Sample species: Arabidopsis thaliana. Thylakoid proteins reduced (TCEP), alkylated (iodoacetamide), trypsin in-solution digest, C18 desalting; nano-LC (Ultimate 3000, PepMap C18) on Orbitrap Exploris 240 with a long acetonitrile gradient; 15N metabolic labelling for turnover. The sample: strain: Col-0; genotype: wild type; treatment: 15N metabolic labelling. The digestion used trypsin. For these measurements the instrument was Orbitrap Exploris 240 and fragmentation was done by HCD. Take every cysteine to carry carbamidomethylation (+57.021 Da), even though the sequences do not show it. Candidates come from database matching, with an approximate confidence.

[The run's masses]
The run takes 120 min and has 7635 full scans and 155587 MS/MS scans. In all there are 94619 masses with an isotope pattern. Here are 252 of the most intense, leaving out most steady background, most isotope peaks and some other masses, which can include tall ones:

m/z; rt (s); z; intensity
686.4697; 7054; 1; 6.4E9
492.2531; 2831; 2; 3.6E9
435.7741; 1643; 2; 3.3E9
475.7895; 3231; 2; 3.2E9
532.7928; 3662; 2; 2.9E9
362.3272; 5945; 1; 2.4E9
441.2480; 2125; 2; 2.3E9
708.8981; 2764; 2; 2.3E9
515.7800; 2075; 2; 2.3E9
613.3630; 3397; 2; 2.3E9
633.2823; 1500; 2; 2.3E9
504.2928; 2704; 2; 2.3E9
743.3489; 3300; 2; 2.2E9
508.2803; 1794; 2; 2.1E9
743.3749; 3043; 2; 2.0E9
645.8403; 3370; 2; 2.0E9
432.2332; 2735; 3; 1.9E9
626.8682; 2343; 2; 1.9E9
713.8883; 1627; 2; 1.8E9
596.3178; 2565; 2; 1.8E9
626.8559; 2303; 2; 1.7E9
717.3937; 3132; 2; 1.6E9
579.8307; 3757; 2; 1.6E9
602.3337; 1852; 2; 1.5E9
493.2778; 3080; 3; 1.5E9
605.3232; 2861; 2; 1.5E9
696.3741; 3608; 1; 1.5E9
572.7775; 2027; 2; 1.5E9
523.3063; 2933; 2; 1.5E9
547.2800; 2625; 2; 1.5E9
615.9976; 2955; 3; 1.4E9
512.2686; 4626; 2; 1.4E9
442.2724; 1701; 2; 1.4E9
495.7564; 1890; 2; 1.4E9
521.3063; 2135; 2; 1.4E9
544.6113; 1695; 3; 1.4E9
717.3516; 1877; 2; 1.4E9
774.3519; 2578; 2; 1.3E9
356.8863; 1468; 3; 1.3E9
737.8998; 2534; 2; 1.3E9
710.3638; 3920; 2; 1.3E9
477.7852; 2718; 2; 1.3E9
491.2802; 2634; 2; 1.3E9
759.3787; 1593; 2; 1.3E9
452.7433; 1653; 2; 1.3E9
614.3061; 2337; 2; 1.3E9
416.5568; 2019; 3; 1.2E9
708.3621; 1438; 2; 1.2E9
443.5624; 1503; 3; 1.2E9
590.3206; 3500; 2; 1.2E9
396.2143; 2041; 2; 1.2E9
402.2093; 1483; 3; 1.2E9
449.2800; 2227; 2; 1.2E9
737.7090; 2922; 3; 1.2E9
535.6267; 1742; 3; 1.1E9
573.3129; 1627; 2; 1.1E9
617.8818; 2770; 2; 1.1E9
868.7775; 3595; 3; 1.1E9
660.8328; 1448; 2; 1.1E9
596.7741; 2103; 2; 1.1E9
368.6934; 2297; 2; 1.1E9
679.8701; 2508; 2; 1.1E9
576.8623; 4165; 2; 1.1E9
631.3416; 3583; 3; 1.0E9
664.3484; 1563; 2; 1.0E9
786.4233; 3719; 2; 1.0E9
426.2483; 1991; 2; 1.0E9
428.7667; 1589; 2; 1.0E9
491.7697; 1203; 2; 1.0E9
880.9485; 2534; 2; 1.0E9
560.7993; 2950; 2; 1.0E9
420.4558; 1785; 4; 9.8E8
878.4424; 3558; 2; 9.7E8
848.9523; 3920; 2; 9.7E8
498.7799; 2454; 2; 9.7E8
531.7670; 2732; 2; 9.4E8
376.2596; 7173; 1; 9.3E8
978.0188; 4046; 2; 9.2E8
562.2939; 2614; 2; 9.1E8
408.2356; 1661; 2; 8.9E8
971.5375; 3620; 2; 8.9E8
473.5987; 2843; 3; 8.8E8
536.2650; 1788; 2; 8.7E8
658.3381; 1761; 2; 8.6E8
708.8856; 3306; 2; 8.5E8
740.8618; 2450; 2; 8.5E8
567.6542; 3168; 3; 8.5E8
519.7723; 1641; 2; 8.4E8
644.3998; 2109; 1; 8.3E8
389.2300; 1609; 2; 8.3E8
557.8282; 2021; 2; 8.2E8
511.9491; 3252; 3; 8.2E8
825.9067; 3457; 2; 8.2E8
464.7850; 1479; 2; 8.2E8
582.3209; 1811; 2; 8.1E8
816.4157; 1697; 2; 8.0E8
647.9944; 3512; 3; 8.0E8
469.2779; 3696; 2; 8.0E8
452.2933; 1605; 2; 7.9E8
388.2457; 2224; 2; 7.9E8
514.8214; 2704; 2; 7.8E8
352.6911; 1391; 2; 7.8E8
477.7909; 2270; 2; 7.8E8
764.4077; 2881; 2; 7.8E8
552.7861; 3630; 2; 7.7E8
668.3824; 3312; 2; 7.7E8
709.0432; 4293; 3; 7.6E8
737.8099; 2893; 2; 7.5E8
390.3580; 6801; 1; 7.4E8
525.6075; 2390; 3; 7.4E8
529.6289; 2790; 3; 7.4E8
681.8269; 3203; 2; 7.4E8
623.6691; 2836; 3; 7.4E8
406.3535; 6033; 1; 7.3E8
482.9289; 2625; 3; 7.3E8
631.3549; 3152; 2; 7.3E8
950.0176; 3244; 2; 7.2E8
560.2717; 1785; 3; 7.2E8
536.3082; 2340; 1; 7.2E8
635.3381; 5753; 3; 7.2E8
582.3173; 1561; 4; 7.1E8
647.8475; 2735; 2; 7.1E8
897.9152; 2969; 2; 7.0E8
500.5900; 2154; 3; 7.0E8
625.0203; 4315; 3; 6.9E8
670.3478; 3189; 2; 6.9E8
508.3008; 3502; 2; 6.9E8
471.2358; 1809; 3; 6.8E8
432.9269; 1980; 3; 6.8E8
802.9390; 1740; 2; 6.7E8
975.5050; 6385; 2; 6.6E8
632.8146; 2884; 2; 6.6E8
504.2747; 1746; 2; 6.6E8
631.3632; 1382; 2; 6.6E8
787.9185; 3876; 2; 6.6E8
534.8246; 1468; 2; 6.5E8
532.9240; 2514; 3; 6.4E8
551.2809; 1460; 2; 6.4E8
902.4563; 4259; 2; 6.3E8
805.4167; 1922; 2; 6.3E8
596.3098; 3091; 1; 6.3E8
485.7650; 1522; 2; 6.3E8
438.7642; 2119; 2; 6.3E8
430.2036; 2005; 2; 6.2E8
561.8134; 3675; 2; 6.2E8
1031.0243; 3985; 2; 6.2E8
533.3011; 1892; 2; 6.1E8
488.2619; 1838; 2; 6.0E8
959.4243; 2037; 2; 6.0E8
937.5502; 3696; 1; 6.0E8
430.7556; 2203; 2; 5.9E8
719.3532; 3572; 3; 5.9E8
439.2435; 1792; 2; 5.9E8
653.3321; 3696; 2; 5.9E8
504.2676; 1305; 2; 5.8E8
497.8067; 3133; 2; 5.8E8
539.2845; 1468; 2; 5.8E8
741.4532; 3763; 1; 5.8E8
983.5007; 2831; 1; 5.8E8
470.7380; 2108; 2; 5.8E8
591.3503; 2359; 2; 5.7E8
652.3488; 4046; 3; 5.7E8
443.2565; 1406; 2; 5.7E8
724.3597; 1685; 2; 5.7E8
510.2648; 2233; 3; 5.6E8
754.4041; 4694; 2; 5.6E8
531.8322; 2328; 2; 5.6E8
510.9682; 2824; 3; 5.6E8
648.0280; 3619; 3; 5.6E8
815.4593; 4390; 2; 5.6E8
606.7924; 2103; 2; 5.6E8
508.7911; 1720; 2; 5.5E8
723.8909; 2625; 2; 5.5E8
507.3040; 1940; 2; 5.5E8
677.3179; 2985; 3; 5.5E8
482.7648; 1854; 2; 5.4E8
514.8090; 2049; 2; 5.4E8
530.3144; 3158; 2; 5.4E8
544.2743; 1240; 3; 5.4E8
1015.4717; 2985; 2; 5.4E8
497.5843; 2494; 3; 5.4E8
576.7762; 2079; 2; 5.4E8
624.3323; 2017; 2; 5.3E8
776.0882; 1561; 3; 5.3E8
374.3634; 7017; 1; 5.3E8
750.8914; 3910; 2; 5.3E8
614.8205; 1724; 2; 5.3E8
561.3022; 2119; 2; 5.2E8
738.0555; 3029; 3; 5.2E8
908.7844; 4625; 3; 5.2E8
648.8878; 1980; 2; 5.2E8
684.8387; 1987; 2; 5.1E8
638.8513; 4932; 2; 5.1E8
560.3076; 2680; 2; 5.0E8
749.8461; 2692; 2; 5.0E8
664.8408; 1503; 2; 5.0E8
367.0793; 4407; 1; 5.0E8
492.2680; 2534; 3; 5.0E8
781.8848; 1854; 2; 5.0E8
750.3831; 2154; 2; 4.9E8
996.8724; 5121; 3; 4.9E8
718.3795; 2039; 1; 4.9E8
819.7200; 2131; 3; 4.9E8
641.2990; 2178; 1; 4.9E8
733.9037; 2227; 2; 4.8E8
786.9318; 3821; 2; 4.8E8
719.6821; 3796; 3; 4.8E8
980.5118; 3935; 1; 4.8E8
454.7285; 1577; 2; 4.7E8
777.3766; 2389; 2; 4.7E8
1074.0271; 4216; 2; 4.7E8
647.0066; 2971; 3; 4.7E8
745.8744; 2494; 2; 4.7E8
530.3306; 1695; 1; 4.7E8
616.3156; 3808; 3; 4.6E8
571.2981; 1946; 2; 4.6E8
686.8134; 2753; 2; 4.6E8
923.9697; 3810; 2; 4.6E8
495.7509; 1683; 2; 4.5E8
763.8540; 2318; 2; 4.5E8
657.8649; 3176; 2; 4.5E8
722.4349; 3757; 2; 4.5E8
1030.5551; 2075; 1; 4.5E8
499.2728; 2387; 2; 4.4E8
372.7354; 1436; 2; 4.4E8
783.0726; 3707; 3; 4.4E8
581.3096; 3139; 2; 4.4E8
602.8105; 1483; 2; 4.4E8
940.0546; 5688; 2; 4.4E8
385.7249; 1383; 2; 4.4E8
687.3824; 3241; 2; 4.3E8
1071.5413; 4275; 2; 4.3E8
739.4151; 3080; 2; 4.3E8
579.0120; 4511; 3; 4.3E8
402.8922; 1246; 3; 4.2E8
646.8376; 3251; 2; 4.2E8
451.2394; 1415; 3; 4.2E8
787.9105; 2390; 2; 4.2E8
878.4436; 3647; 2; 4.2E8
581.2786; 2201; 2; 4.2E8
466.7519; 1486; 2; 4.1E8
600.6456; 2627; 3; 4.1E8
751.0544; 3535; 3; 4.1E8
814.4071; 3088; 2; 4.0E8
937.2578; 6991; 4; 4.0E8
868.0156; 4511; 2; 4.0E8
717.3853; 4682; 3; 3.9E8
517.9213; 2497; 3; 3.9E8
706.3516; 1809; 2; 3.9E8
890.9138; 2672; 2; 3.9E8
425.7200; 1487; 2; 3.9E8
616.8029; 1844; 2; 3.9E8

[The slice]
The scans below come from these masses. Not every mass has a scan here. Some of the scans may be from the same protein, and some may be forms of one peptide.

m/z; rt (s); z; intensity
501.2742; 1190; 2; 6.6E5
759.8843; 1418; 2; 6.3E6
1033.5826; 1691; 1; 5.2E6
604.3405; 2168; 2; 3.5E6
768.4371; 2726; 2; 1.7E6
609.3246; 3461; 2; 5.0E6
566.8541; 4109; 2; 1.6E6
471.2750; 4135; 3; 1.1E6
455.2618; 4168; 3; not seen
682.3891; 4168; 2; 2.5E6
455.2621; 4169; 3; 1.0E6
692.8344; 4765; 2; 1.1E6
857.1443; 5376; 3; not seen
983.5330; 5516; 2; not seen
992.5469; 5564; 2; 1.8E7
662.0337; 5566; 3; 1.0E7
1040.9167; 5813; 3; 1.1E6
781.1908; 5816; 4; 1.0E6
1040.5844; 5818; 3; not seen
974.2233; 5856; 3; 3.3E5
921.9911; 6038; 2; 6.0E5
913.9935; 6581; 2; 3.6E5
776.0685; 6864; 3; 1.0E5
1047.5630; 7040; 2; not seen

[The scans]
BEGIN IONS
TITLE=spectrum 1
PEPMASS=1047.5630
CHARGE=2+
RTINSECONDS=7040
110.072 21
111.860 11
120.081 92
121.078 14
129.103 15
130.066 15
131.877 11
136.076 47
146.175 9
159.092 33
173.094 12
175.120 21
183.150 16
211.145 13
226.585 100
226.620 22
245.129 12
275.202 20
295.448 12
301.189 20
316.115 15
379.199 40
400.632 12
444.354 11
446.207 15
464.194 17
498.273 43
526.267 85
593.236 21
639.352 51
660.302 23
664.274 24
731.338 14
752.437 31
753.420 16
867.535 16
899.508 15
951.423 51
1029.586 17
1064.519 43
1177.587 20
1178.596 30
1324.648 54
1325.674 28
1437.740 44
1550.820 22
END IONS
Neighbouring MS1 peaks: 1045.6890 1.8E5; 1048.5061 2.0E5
Hits: {"Q[+0.9840]PIGFIIFLISSLAECER": "low", "QPIGFIIFLISSLAECER isolated at M+1": "low"}
Either deamidation, or the instrument picked a heavier isotope.
Source protein: NAD(P)H-quinone oxidoreductase subunit 1, chloroplastic (ndhA, Q37165)
Assigned peaks under the best match: 120.08 = F immonium; 175.12 = y1; 183.15 = internal-PI-CO; 211.15 = internal-PI; 379.20 = b4-H2O; 464.19 = y3; 526.27 = b5-H2O; 593.24 = y4; 639.35 = b6-H2O; 664.27 = y5; 752.44 = b7-H2O; 753.42 = b7-NH3; 899.51 = b8-H2O; 951.42 = y8; 1064.52 = y9; 1177.59 = y10; 1324.65 = y11; 1437.74 = y12; 1550.82 = y13

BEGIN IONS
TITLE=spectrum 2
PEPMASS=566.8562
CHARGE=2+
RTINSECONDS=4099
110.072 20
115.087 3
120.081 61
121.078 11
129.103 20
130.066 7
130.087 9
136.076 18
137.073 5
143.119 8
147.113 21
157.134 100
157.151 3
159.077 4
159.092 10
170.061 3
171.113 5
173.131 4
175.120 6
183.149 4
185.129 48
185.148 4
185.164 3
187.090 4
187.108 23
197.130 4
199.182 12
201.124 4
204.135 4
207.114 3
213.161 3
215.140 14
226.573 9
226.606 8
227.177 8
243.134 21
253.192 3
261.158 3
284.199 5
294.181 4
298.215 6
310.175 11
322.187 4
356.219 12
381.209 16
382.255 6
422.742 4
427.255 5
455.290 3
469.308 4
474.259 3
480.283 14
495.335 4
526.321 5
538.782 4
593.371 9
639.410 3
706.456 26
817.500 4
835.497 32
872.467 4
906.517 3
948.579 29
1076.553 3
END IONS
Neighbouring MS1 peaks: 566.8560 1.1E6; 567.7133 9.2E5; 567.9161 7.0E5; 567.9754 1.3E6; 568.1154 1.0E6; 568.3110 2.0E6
Hits: {"ALLELLVAYK": "high"}
Source protein: Importin beta-like SAD2 homolog (At3g59020, F4J738)
Assigned peaks: 129.10 = y1-H2O; 130.09 = y1-NH3; 136.08 = Y immonium; 143.12 = internal-VA-CO; 147.11 = y1; 157.13 = a2; 171.11 = internal-VA; 185.13 = b2; 185.16 = internal-LV-CO; 199.18 = internal-LL-CO; 213.16 = internal-LV; 215.14 = internal-LE-CO; 227.18 = internal-LL; 243.13 = internal-LE; 284.20 = internal-LVA; 298.22 = b3; 310.18 = y2; 356.22 = internal-LLE; 381.21 = y3; 427.26 = b4; 455.29 = internal-ELLV; 480.28 = y4; 593.37 = y5; 706.46 = y6; 835.50 = y7; 948.58 = y8

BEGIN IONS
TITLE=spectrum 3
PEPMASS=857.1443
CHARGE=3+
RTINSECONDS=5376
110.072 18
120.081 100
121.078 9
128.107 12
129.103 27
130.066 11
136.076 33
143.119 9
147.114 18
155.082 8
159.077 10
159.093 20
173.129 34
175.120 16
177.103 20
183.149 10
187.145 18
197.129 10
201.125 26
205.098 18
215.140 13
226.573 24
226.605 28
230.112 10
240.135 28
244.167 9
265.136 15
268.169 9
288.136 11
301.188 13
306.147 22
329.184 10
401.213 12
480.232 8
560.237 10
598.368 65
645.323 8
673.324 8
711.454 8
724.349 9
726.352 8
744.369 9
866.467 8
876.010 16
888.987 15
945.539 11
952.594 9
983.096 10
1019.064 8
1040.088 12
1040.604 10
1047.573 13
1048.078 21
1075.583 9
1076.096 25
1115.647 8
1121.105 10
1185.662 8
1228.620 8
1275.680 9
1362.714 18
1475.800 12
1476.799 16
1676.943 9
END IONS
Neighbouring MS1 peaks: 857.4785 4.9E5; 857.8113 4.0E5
Hits: {"VTGAFGFITSIISCYQLLPTRPK": "high"}
Source protein: Peroxisomal membrane protein 11D (PEX11D, O80845)
Assigned peaks: 120.08 = F immonium; 129.10 = y1-H2O; 136.08 = Y immonium; 147.11 = y1; 159.08 = internal-TG; 173.13 = a2; 177.10 = internal-FG-CO; 187.15 = internal-IT-CO; 197.13 = internal-IT-H2O; 201.13 = b2; 205.10 = internal-FG; 215.14 = internal-IT; 230.11 = internal-TGA; 240.14 = b3-H2O; 244.17 = y2; 301.19 = a4; 329.18 = b4; 598.37 = y5; 711.45 = y6; 888.99 = y15++; 945.54 = y16++; 952.59 = y8; 1019.06 = y17++; 1047.57 = y18++; 1048.08 = y18++ isotope; 1115.65 = y9; 1121.11 = y19++; 1275.68 = y10; 1362.71 = y11; 1475.80 = y12; 1476.80 = y12 isotope

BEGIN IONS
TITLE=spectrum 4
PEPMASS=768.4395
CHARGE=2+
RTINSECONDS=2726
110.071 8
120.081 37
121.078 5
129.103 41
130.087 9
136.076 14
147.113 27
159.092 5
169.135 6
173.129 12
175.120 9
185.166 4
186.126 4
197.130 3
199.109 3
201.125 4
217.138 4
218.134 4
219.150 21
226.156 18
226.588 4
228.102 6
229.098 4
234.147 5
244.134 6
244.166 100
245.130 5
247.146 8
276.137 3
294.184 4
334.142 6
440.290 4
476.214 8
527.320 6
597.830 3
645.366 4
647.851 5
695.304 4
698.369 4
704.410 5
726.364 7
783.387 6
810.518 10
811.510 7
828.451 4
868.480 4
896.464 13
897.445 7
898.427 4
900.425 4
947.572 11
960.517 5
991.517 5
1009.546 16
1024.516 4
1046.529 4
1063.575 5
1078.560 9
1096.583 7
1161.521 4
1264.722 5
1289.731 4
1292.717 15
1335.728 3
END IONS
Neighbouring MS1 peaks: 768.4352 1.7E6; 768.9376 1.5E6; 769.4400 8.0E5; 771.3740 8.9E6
Hits: {"FVNDLHGLISPVPK": "high"}
Source protein: Peroxisomal membrane protein 11D (PEX11D, O80845)
Assigned peaks: 110.07 = H immonium; 120.08 = F immonium; 129.10 = y1-H2O; 130.09 = y1-NH3; 147.11 = y1; 169.14 = internal-PV-CO; 173.13 = internal-IS-CO; 197.13 = internal-PV; 201.13 = internal-IS; 219.15 = a2; 226.16 = y2-H2O; 244.17 = y2; 247.15 = b2; 294.18 = internal-PVP; 440.29 = y4; 476.21 = b4; 527.32 = y5; 645.37 = y12++; 698.37 = a6; 726.36 = b6; 783.39 = b7; 810.52 = y8; 896.46 = b8; 947.57 = y9; 1009.55 = b9; 1078.56 = b10-H2O; 1096.58 = b10; 1289.73 = y12; 1292.72 = b12

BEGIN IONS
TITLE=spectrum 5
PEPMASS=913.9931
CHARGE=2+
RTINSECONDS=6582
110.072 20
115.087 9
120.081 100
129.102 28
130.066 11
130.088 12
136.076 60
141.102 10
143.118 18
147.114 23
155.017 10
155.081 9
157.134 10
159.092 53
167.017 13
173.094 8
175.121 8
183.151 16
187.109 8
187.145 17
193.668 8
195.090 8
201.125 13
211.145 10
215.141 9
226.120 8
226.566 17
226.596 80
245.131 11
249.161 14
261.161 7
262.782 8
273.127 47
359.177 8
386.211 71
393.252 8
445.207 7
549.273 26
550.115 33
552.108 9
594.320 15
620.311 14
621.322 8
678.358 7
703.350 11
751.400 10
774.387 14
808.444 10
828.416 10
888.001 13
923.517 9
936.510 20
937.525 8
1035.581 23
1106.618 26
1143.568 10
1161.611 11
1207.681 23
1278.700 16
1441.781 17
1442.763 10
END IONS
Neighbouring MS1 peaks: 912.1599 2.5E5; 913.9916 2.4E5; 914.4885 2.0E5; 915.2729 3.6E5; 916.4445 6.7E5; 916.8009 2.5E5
Hits: {"[+27.9949]-MIIYATAVQTINSFVK": "fairly high"}
Source protein: NAD(P)H-quinone oxidoreductase subunit 1, chloroplastic (ndhA, Q37165)
Assigned peaks: 120.08 = F immonium; 129.10 = y1-H2O; 130.09 = y1-NH3; 136.08 = Y immonium; 147.11 = y1; 187.15 = internal-TI-CO; 215.14 = internal-TI; 245.13 = a2; 273.13 = b2; 386.21 = b3; 393.25 = y3; 549.27 = b4; 594.32 = y5; 620.31 = b5; 703.35 = b6-H2O; 774.39 = b7-H2O; 808.44 = y7; 936.51 = y8; 1035.58 = y9; 1106.62 = y10; 1207.68 = y11; 1278.70 = y12; 1441.78 = y13

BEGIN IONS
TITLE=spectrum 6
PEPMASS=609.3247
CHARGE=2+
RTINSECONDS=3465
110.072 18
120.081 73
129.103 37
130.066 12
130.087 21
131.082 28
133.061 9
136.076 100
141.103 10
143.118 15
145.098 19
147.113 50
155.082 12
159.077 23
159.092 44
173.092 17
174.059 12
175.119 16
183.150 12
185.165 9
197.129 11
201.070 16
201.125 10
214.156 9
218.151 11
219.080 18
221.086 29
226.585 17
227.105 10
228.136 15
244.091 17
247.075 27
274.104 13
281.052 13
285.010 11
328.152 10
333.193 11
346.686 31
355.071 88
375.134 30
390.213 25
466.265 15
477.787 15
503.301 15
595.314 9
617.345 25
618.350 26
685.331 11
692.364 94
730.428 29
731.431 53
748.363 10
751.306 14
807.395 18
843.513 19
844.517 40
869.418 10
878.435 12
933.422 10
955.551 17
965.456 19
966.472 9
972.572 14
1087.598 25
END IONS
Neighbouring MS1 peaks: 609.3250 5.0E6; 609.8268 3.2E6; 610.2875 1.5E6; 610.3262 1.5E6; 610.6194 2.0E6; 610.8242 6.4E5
Hits: {"MDQLLNLGWK": "high"}
Source protein: NAD(P)H-quinone oxidoreductase subunit 1, chloroplastic (ndhA, Q37165)
Assigned peaks: 129.10 = y1-H2O; 130.09 = y1-NH3; 147.11 = y1; 159.09 = W immonium; 219.08 = a2; 247.08 = b2; 333.19 = y2; 375.13 = b3; 390.21 = y3; 503.30 = y4; 617.35 = y5; 730.43 = y6; 843.51 = y7

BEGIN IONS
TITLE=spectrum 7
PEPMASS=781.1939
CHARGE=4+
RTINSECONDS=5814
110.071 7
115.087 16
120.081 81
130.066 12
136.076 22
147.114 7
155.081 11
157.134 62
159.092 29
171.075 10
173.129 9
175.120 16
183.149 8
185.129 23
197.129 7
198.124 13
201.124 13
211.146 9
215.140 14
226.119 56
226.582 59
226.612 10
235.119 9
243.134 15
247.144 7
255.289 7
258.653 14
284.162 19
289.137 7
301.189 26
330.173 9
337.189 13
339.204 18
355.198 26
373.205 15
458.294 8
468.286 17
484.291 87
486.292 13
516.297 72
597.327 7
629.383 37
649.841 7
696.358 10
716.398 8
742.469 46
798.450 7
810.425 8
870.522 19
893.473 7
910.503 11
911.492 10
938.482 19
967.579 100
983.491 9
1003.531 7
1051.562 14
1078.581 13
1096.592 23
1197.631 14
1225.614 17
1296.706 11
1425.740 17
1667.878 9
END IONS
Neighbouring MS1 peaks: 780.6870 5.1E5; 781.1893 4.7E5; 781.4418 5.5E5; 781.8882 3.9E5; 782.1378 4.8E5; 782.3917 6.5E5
Hits: {"AISTILESISSLPHLYGQIEPQLLPIMR isolated at M+2": "fairly high"}
Source protein: Importin beta-like SAD2 homolog (At3g59020, F4J738)
Assigned peaks: 110.07 = H immonium; 136.08 = Y immonium; 157.13 = a2; 173.13 = internal-IS-CO; 175.12 = y1; 183.15 = internal-LP-CO; 185.13 = b2; 197.13 = internal-TI-H2O; 198.12 = internal-PQ-CO; 201.12 = internal-IS; 211.15 = internal-LP; 215.14 = internal-TI; 226.12 = internal-PQ; 235.12 = internal-PH; 243.13 = internal-LE; 258.65 = y4++; 289.14 = y2-NH3; 339.20 = internal-PQL; 355.20 = b4-H2O; 373.21 = b4; 468.29 = b5-H2O; 484.29 = y8++; 486.29 = b5; 516.30 = y4; 629.38 = y5; 716.40 = b14-H2O++; 742.47 = y6; 870.52 = y7; 967.58 = y8; 1096.59 = y19++

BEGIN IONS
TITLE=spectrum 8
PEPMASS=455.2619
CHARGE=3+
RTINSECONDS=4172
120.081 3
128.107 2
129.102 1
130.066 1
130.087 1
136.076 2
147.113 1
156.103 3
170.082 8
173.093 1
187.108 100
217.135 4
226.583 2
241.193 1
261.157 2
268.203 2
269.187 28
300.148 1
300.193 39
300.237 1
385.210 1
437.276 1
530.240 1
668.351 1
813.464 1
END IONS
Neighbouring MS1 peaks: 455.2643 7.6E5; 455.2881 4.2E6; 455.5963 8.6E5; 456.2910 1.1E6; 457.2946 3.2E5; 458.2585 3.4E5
Hits: {"AELALVVMYLNK": "fairly high"}
Source protein: Peroxisomal membrane protein 11D (PEX11D, O80845)
Assigned peaks: 129.10 = y1-H2O; 130.09 = y1-NH3; 136.08 = Y immonium; 147.11 = y1; 173.09 = a2; 261.16 = y2; 385.21 = b4; 668.35 = y5

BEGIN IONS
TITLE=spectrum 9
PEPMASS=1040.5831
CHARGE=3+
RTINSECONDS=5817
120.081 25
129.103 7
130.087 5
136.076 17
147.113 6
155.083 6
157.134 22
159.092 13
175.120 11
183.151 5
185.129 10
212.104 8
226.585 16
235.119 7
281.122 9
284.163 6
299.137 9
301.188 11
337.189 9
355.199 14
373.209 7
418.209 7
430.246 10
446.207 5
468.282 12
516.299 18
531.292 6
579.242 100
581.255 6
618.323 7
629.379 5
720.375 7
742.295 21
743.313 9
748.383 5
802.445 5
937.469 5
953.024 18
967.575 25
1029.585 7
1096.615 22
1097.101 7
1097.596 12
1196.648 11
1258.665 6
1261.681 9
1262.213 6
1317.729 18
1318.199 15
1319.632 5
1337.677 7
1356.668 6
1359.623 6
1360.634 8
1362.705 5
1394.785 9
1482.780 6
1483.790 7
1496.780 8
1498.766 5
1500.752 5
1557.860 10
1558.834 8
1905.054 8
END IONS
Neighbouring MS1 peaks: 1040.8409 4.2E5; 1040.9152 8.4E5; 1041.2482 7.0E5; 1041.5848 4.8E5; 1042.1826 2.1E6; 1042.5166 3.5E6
Hits: {"AISTILESISSLPHLYGQIEPQLLPIMR": "fairly high"}
Source protein: Importin beta-like SAD2 homolog (At3g59020, F4J738)
Assigned peaks: 136.08 = Y immonium; 157.13 = a2; 175.12 = y1; 185.13 = b2; 355.20 = b4-H2O; 373.21 = b4; 468.28 = b5-H2O; 516.30 = y4; 629.38 = y5; 953.02 = y16++; 967.58 = y8; 1096.62 = y9; 1196.65 = y21++; 1317.73 = y23++; 1394.79 = y12; 1557.86 = y13; 1905.05 = y16

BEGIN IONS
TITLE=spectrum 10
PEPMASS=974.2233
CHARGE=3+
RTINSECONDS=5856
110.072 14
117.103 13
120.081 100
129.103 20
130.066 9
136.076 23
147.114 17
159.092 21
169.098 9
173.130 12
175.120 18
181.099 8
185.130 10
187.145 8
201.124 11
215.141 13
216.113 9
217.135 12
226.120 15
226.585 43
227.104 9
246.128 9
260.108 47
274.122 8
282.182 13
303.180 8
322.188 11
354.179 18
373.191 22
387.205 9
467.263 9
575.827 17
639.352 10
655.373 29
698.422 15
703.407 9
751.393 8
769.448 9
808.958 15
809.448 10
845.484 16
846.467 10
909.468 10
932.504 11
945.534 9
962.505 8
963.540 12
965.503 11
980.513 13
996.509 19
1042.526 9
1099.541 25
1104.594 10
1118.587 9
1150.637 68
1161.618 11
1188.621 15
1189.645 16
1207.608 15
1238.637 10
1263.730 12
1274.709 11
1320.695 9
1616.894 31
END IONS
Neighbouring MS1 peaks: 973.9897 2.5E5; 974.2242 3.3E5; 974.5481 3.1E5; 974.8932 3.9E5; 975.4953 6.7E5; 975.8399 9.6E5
Hits: {"VCILGLTSLFSLPAGQLPGEVLPHVFR": "fairly high"}
Source protein: Importin beta-like SAD2 homolog (At3g59020, F4J738)
Assigned peaks: 110.07 = H immonium; 120.08 = F immonium; 169.10 = internal-PA; 173.13 = internal-SL-CO; 175.12 = y1; 187.15 = internal-LT-CO; 201.12 = internal-SL; 215.14 = internal-LT; 226.12 = internal-PAG; 246.13 = internal-CI-CO; 260.11 = b2; 274.12 = internal-CI; 282.18 = internal-LPA; 322.19 = y2; 354.18 = internal-PAGQ; 373.19 = b3; 387.21 = internal-CIL; 467.26 = internal-PAGQL; 575.83 = y10++; 655.37 = y5; 808.96 = y15++; 1104.59 = b10; 1150.64 = y10; 1189.65 = y22++; 1263.73 = y11; 1274.71 = y24++; 1616.89 = y15

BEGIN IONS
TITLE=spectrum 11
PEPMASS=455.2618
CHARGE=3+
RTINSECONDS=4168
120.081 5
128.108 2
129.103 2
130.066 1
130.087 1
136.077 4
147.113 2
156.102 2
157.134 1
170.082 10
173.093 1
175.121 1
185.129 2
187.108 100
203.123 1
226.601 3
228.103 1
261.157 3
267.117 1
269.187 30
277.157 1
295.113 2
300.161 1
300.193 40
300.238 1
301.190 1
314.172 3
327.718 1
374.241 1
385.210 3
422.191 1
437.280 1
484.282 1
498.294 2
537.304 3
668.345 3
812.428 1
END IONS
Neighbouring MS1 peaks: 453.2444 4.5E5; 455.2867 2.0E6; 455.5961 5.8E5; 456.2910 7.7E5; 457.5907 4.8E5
The same precursor as scan 8 and at about the same time. Recurring here: that scan's b4, y1, y2 and y5.
Hits: {"AELALVVMYLNK": "fairly high"}
Source protein: Peroxisomal membrane protein 11D (PEX11D, O80845)
Assigned peaks: 129.10 = y1-H2O; 130.09 = y1-NH3; 136.08 = Y immonium; 147.11 = y1; 173.09 = a2; 261.16 = y2; 314.17 = b3; 374.24 = y3; 385.21 = b4; 498.29 = b5; 537.30 = y4; 668.35 = y5

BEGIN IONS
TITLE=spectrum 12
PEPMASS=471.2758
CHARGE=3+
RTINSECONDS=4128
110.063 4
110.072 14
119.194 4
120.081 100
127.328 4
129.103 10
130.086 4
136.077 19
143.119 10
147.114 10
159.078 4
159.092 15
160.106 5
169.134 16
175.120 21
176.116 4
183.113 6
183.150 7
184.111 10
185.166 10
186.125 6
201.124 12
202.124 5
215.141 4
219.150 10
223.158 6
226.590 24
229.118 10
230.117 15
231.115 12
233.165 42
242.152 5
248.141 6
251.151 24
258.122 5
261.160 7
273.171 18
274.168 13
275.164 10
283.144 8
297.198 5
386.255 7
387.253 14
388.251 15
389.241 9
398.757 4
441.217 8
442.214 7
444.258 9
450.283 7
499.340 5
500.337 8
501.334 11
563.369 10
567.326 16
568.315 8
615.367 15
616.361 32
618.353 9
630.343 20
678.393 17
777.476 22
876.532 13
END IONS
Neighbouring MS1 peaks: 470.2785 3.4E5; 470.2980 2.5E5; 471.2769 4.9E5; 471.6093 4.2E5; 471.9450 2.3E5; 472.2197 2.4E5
Hits: {"FIQFVVDIFKR": "high"}
Source protein: Importin beta-like SAD2 homolog (At3g59020, F4J738)
Assigned peaks: 120.08 = F immonium; 175.12 = y1; 233.17 = a2; 261.16 = b2; 389.24 = y6++; 450.28 = y3; 563.37 = y4; 567.33 = y9-H2O++; 678.39 = y5; 777.48 = y6; 876.53 = y7

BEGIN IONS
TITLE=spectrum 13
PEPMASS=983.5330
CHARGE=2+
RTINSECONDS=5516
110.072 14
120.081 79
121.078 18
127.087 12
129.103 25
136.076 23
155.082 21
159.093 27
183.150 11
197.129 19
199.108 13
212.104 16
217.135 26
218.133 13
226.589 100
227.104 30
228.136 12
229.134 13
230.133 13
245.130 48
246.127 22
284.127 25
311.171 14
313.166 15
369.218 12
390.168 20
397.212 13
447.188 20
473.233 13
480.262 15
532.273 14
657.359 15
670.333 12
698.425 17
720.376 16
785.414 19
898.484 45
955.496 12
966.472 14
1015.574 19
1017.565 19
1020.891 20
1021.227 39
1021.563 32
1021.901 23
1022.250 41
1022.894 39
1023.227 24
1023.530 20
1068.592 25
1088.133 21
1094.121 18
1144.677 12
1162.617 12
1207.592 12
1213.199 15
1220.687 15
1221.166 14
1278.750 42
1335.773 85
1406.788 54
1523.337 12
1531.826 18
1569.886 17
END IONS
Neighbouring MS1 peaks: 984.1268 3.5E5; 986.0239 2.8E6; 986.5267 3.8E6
Hits: {"IGPEYAGPLGILQALAD[-18.0106]GTK": "medium", "IGPEYAGPLGILQALADGT[-18.0106]K": "very low"}
Same sequence; the site is what is uncertain.
Source protein: NAD(P)H-quinone oxidoreductase subunit 1, chloroplastic (ndhA, Q37165)
Assigned peaks under the best match: 129.10 = y1-H2O; 136.08 = Y immonium; 284.13 = internal-GPE; 369.22 = a4; 390.17 = internal-PEY; 397.21 = b4; 447.19 = internal-GPEY; 473.23 = y5; 657.36 = y7; 670.33 = b7-H2O; 785.41 = y8; 898.48 = b9; 955.50 = b10; 1068.59 = b11; 1278.75 = y13; 1335.77 = y14; 1406.79 = y15; 1569.89 = y16

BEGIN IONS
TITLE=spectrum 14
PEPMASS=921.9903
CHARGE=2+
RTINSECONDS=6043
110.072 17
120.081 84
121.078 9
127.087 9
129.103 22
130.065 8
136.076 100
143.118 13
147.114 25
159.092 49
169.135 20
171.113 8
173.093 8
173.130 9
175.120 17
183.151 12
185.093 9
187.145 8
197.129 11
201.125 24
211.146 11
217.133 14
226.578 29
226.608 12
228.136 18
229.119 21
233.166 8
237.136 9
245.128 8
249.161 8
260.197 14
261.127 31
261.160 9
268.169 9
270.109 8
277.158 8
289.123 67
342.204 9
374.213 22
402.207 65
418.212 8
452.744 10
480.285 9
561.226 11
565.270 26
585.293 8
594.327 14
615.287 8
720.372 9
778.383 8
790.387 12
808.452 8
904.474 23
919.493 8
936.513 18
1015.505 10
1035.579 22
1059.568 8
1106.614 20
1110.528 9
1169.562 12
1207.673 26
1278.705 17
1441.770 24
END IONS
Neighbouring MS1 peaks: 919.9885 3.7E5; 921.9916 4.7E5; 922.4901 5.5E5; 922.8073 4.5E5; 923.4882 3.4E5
Compared with scan 5, this peptide measures about 15.99 Da heavier. Shared peaks include that scan's y5, y7, y8, y9, y10, y11, y12 and y13. Moved by the same mass: scan 5's b2 to 289.12, b3 to 402.21, b4 to 565.27.
Hits: {"[+27.9949]-M[+15.9949]IIYATAVQTINSFVK": "fairly high"}
Source protein: NAD(P)H-quinone oxidoreductase subunit 1, chloroplastic (ndhA, Q37165)
Assigned peaks: 120.08 = F immonium; 129.10 = y1-H2O; 136.08 = Y immonium; 143.12 = internal-AV-CO; 147.11 = y1; 171.11 = internal-AV; 173.09 = internal-AT; 228.14 = internal-VQ; 261.13 = a2; 289.12 = b2; 374.21 = a3; 402.21 = b3; 480.29 = y4; 565.27 = b4; 594.33 = y5; 790.39 = b7-H2O; 808.45 = y7; 919.49 = y8-NH3; 936.51 = y8; 1035.58 = y9; 1106.61 = y10; 1207.67 = y11; 1278.71 = y12; 1441.77 = y13

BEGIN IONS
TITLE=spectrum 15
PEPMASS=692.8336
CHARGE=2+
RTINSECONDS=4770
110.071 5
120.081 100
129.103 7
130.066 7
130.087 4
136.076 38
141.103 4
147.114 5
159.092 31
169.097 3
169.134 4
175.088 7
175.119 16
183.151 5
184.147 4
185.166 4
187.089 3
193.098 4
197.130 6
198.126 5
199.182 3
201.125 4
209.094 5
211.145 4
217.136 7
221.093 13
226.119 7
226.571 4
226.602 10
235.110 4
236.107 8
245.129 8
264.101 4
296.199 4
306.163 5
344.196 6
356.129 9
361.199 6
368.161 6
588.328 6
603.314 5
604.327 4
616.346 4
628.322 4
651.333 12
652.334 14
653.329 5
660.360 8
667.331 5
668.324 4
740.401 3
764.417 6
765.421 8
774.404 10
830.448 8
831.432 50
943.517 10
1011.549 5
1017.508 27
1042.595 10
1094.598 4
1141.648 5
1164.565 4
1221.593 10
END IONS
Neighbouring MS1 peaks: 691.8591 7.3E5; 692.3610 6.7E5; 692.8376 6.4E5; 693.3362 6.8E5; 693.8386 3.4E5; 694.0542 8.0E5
Hits: {"YGFWGWNLWR": "high"}
Source protein: NAD(P)H-quinone oxidoreductase subunit 1, chloroplastic (ndhA, Q37165)
Assigned peaks: 120.08 = F immonium; 136.08 = Y immonium; 159.09 = W immonium; 175.12 = y1; 193.10 = a2; 221.09 = b2; 361.20 = y2; 368.16 = b3; 588.33 = y4; 774.40 = y5; 831.43 = y6; 1017.51 = y7; 1164.57 = y8; 1221.59 = y9

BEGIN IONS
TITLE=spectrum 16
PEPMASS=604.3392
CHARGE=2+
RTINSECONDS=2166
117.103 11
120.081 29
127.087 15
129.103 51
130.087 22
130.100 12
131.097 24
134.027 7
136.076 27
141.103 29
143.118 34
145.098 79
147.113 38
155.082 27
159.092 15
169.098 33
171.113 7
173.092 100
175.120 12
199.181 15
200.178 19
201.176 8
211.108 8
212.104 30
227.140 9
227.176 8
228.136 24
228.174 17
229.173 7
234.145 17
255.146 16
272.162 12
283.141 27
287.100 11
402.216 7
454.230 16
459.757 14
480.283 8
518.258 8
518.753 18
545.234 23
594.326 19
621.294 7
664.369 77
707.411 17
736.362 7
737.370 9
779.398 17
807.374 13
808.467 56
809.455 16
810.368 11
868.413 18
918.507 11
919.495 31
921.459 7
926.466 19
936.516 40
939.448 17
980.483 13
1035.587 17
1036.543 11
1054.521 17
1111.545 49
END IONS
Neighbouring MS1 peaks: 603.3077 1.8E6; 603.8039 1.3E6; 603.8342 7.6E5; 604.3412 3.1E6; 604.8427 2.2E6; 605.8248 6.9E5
Against scan 5, this peptide measures about 619.31 Da lighter. Shared peaks include that scan's y1, y5, y8 and y9.
Hits: {"TAVQTINSFVK": "high"}
Source protein: NAD(P)H-quinone oxidoreductase subunit 1, chloroplastic (ndhA, Q37165)
Assigned peaks: 120.08 = F immonium; 129.10 = y1-H2O; 130.09 = y1-NH3; 145.10 = a2; 147.11 = y1; 155.08 = b2-H2O; 173.09 = b2; 272.16 = b3; 459.76 = y8-H2O++; 480.28 = y4; 594.33 = y5; 707.41 = y6; 808.47 = y7; 918.51 = y8-H2O; 919.50 = y8-NH3; 936.52 = y8; 1035.59 = y9

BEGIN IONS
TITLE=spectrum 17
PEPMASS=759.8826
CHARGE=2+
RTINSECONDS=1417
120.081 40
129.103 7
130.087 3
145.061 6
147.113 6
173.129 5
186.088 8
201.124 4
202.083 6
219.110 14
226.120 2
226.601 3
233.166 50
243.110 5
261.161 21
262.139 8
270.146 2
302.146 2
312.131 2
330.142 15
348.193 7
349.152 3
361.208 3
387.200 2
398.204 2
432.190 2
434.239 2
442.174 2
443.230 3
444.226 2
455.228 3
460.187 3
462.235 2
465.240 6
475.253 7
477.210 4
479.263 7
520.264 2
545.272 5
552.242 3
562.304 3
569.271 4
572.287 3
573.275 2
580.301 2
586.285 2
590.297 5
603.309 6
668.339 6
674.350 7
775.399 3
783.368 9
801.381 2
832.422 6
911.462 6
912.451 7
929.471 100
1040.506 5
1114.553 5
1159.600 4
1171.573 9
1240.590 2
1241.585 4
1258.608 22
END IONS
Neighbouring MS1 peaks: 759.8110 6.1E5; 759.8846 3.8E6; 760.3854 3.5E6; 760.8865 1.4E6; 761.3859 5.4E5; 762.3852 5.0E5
Hits: {"FLSGGQPGTAQNVDK": "high"}
Source protein: Peroxisomal membrane protein 11D (PEX11D, O80845)
Assigned peaks: 120.08 = F immonium; 129.10 = y1-H2O; 130.09 = y1-NH3; 145.06 = internal-SG; 147.11 = y1; 173.13 = internal-LS-CO; 186.09 = internal-GQ; 201.12 = internal-LS; 202.08 = internal-SGG; 226.12 = internal-QP; 233.17 = a2; 243.11 = internal-QN; 261.16 = b2; 262.14 = y2; 330.14 = internal-SGGQ; 348.19 = b3; 361.21 = y3; 387.20 = b4-H2O; 434.24 = a5; 444.23 = b5-H2O; 455.23 = internal-PGTAQ; 462.24 = b5; 465.24 = y9++; 475.25 = y4; 520.26 = y10-H2O++; 562.30 = a6; 569.27 = internal-PGTAQN; 572.29 = b6-H2O; 573.28 = b6-NH3; 586.29 = y12++; 590.30 = b6; 603.31 = y5; 674.35 = y6; 775.40 = y7; 832.42 = y8; 911.46 = y9-H2O; 912.45 = y9-NH3; 929.47 = y9; 1040.51 = y10-NH3; 1114.55 = y11; 1171.57 = y12; 1240.59 = b13-NH3; 1241.59 = y13-NH3; 1258.61 = y13

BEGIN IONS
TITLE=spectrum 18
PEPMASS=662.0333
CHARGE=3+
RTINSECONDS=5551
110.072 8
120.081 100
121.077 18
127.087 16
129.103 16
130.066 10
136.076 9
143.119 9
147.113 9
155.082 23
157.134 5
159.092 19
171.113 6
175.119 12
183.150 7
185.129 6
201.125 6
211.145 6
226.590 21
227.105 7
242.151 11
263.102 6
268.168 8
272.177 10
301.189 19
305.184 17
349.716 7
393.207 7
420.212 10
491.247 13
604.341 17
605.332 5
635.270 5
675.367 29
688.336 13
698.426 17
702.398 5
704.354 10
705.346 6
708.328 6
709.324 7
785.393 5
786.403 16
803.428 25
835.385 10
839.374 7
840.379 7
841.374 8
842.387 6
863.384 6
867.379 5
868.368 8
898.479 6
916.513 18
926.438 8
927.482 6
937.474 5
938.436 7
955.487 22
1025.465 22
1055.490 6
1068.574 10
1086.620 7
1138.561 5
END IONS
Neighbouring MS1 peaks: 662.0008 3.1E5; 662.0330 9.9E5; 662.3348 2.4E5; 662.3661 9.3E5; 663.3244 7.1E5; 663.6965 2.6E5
Hits: {"IGPEYAGPLGILQALADGTK": "high"}
Source protein: NAD(P)H-quinone oxidoreductase subunit 1, chloroplastic (ndhA, Q37165)
Assigned peaks: 129.10 = y1-H2O; 136.08 = Y immonium; 143.12 = a2; 147.11 = y1; 171.11 = b2; 268.17 = b3; 305.18 = y3; 393.21 = y8-H2O++; 420.21 = y4; 491.25 = y5; 604.34 = y6; 605.33 = y18+++; 675.37 = y7; 688.34 = b7; 785.39 = b8; 786.40 = y8-NH3; 803.43 = y8; 898.48 = b9; 916.51 = y9; 927.48 = y19-NH3++; 937.47 = b10-H2O; 955.49 = b10; 1068.57 = b11; 1086.62 = y11

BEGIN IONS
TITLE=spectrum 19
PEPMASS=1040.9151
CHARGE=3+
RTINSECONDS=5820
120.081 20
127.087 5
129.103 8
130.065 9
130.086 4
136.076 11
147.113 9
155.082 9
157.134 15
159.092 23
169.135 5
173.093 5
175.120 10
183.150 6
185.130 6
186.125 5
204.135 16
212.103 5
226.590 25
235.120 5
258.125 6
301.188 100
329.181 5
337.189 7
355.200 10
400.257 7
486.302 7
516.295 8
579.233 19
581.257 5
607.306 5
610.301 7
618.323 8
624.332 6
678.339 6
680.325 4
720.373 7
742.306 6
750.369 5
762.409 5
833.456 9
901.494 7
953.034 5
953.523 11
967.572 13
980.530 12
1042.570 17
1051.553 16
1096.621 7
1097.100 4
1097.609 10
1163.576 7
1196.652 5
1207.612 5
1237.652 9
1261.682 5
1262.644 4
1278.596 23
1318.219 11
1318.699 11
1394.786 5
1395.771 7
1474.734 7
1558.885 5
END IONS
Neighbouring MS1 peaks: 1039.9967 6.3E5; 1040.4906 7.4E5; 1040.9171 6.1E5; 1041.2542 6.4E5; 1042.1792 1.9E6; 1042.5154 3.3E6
Relative to scan 9, the neutral mass is about 1.00 Da heavier. The peaks in common include that scan's b2, y1, y4, y8 and y9. Shifted by that mass, divided by the ion's charge: that scan's y12 to 1395.77, y16++ to 953.52, y23++ to 1318.22.
Hits: {"AISTILESISSLPHLYGQ[+0.9840]IEPQLLPIMR": "medium"}
Source protein: Importin beta-like SAD2 homolog (At3g59020, F4J738), if the peptide is right
Assigned peaks: 136.08 = Y immonium; 157.13 = a2; 175.12 = y1; 185.13 = b2; 355.20 = b4-H2O; 486.30 = b5; 516.30 = y4; 953.52 = y16++; 967.57 = y8; 1096.62 = y9; 1097.10 = y19++; 1097.61 = y19++ isotope; 1237.65 = b23-H2O++; 1261.68 = y22++; 1318.22 = y23++; 1395.77 = y12

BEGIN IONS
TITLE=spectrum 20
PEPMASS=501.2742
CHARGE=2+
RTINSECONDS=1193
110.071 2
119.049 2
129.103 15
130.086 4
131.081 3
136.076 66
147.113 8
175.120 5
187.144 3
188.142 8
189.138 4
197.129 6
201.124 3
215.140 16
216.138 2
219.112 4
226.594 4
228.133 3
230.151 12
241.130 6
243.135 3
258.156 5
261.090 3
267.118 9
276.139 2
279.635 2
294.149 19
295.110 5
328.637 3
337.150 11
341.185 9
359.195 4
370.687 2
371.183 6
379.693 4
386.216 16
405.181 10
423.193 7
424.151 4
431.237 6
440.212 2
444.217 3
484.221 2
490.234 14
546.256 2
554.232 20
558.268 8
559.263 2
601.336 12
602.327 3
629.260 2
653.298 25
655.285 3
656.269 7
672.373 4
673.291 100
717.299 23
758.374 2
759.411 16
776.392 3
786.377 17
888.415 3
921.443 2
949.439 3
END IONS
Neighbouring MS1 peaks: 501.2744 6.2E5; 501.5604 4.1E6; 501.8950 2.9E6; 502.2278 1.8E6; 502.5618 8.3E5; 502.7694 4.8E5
Hits: {"EISAGIQQR": "fairly high"}
Source protein: NAD(P)H-quinone oxidoreductase subunit 1, chloroplastic (ndhA, Q37165)
Assigned peaks: 175.12 = y1; 215.14 = a2; 243.14 = b2; 431.24 = y3; 440.21 = b5-H2O; 601.34 = y5; 672.37 = y6; 759.41 = y7

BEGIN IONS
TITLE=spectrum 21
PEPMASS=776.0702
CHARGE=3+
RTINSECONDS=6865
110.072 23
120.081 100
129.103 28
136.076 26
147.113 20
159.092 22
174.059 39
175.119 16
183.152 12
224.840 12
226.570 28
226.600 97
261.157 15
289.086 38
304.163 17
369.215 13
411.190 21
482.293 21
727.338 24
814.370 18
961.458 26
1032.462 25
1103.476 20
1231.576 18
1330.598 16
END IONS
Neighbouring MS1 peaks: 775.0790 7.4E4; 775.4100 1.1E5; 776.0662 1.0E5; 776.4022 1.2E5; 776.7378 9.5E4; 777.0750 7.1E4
Hits: {"[+42.0106]-MDLPSLALIVGAAAFSPNPDER": "fairly high"}
Source protein: Importin beta-like SAD2 homolog (At3g59020, F4J738)
Assigned peaks: 120.08 = F immonium; 174.06 = b1; 175.12 = y1; 289.09 = b2; 304.16 = y2; 369.22 = internal-PSLA; 727.34 = y6; 814.37 = y7; 1231.58 = y12

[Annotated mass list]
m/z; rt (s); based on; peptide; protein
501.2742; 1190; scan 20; EISAGIQQR; ndhA
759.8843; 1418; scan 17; FLSGGQPGTAQNVDK; PEX11D
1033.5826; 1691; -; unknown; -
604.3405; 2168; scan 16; TAVQTINSFVK; ndhA
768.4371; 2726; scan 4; FVNDLHGLISPVPK; PEX11D
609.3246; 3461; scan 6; MDQLLNLGWK; ndhA
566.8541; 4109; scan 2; ALLELLVAYK; At3g59020
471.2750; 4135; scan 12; FIQFVVDIFKR; At3g59020
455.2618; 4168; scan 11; AELALVVMYLNK; PEX11D
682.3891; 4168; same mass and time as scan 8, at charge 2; AELALVVMYLNK; PEX11D
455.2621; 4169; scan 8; AELALVVMYLNK; PEX11D
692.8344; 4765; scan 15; YGFWGWNLWR; ndhA
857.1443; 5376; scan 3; VTGAFGFITSIISCYQLLPTRPK; PEX11D
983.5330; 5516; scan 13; IGPEYAGPLGILQALAD[-18.0106]GTK (site uncertain); ndhA
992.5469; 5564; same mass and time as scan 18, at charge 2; IGPEYAGPLGILQALADGTK; ndhA
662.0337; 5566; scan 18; IGPEYAGPLGILQALADGTK; ndhA
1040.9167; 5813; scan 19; AISTILESISSLPHLYGQ[+0.9840]IEPQLLPIMR (uncertain); At3g59020, if the peptide is right
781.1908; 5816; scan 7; AISTILESISSLPHLYGQIEPQLLPIMR isolated at M+2; At3g59020
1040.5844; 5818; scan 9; AISTILESISSLPHLYGQIEPQLLPIMR; At3g59020
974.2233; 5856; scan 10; VCILGLTSLFSLPAGQLPGEVLPHVFR; At3g59020
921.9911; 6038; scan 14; [+27.9949]-M[+15.9949]IIYATAVQTINSFVK; ndhA
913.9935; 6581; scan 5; [+27.9949]-MIIYATAVQTINSFVK; ndhA
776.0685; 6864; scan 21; [+42.0106]-MDLPSLALIVGAAAFSPNPDER; At3g59020
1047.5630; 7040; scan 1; Q[+0.9840]PIGFIIFLISSLAECER (uncertain); ndhA

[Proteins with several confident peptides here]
- Scans 1, 5, 6, 13, 14, 15, 16, 18 and 20: 7 peptides of NAD(P)H-quinone oxidoreductase subunit 1, chloroplastic (ndhA, Q37165). These scans cover residues 1-16, 53-81, 201-228 and 330-339 of its 360 residues.
- Scans 2, 7, 9, 10, 12 and 21: 5 peptides of Importin beta-like SAD2 homolog (At3g59020, F4J738). These scans cover residues 1-22, 409-419, 617-644 and 844-880 of its 1030 residues. Scan 19 may belong here too.
- Scans 3, 4, 8, 11 and 17: 4 peptides of Peroxisomal membrane protein 11D (PEX11D, O80845). These scans cover residues 10-21, 38-52, 66-79 and 210-232 of its 236 residues.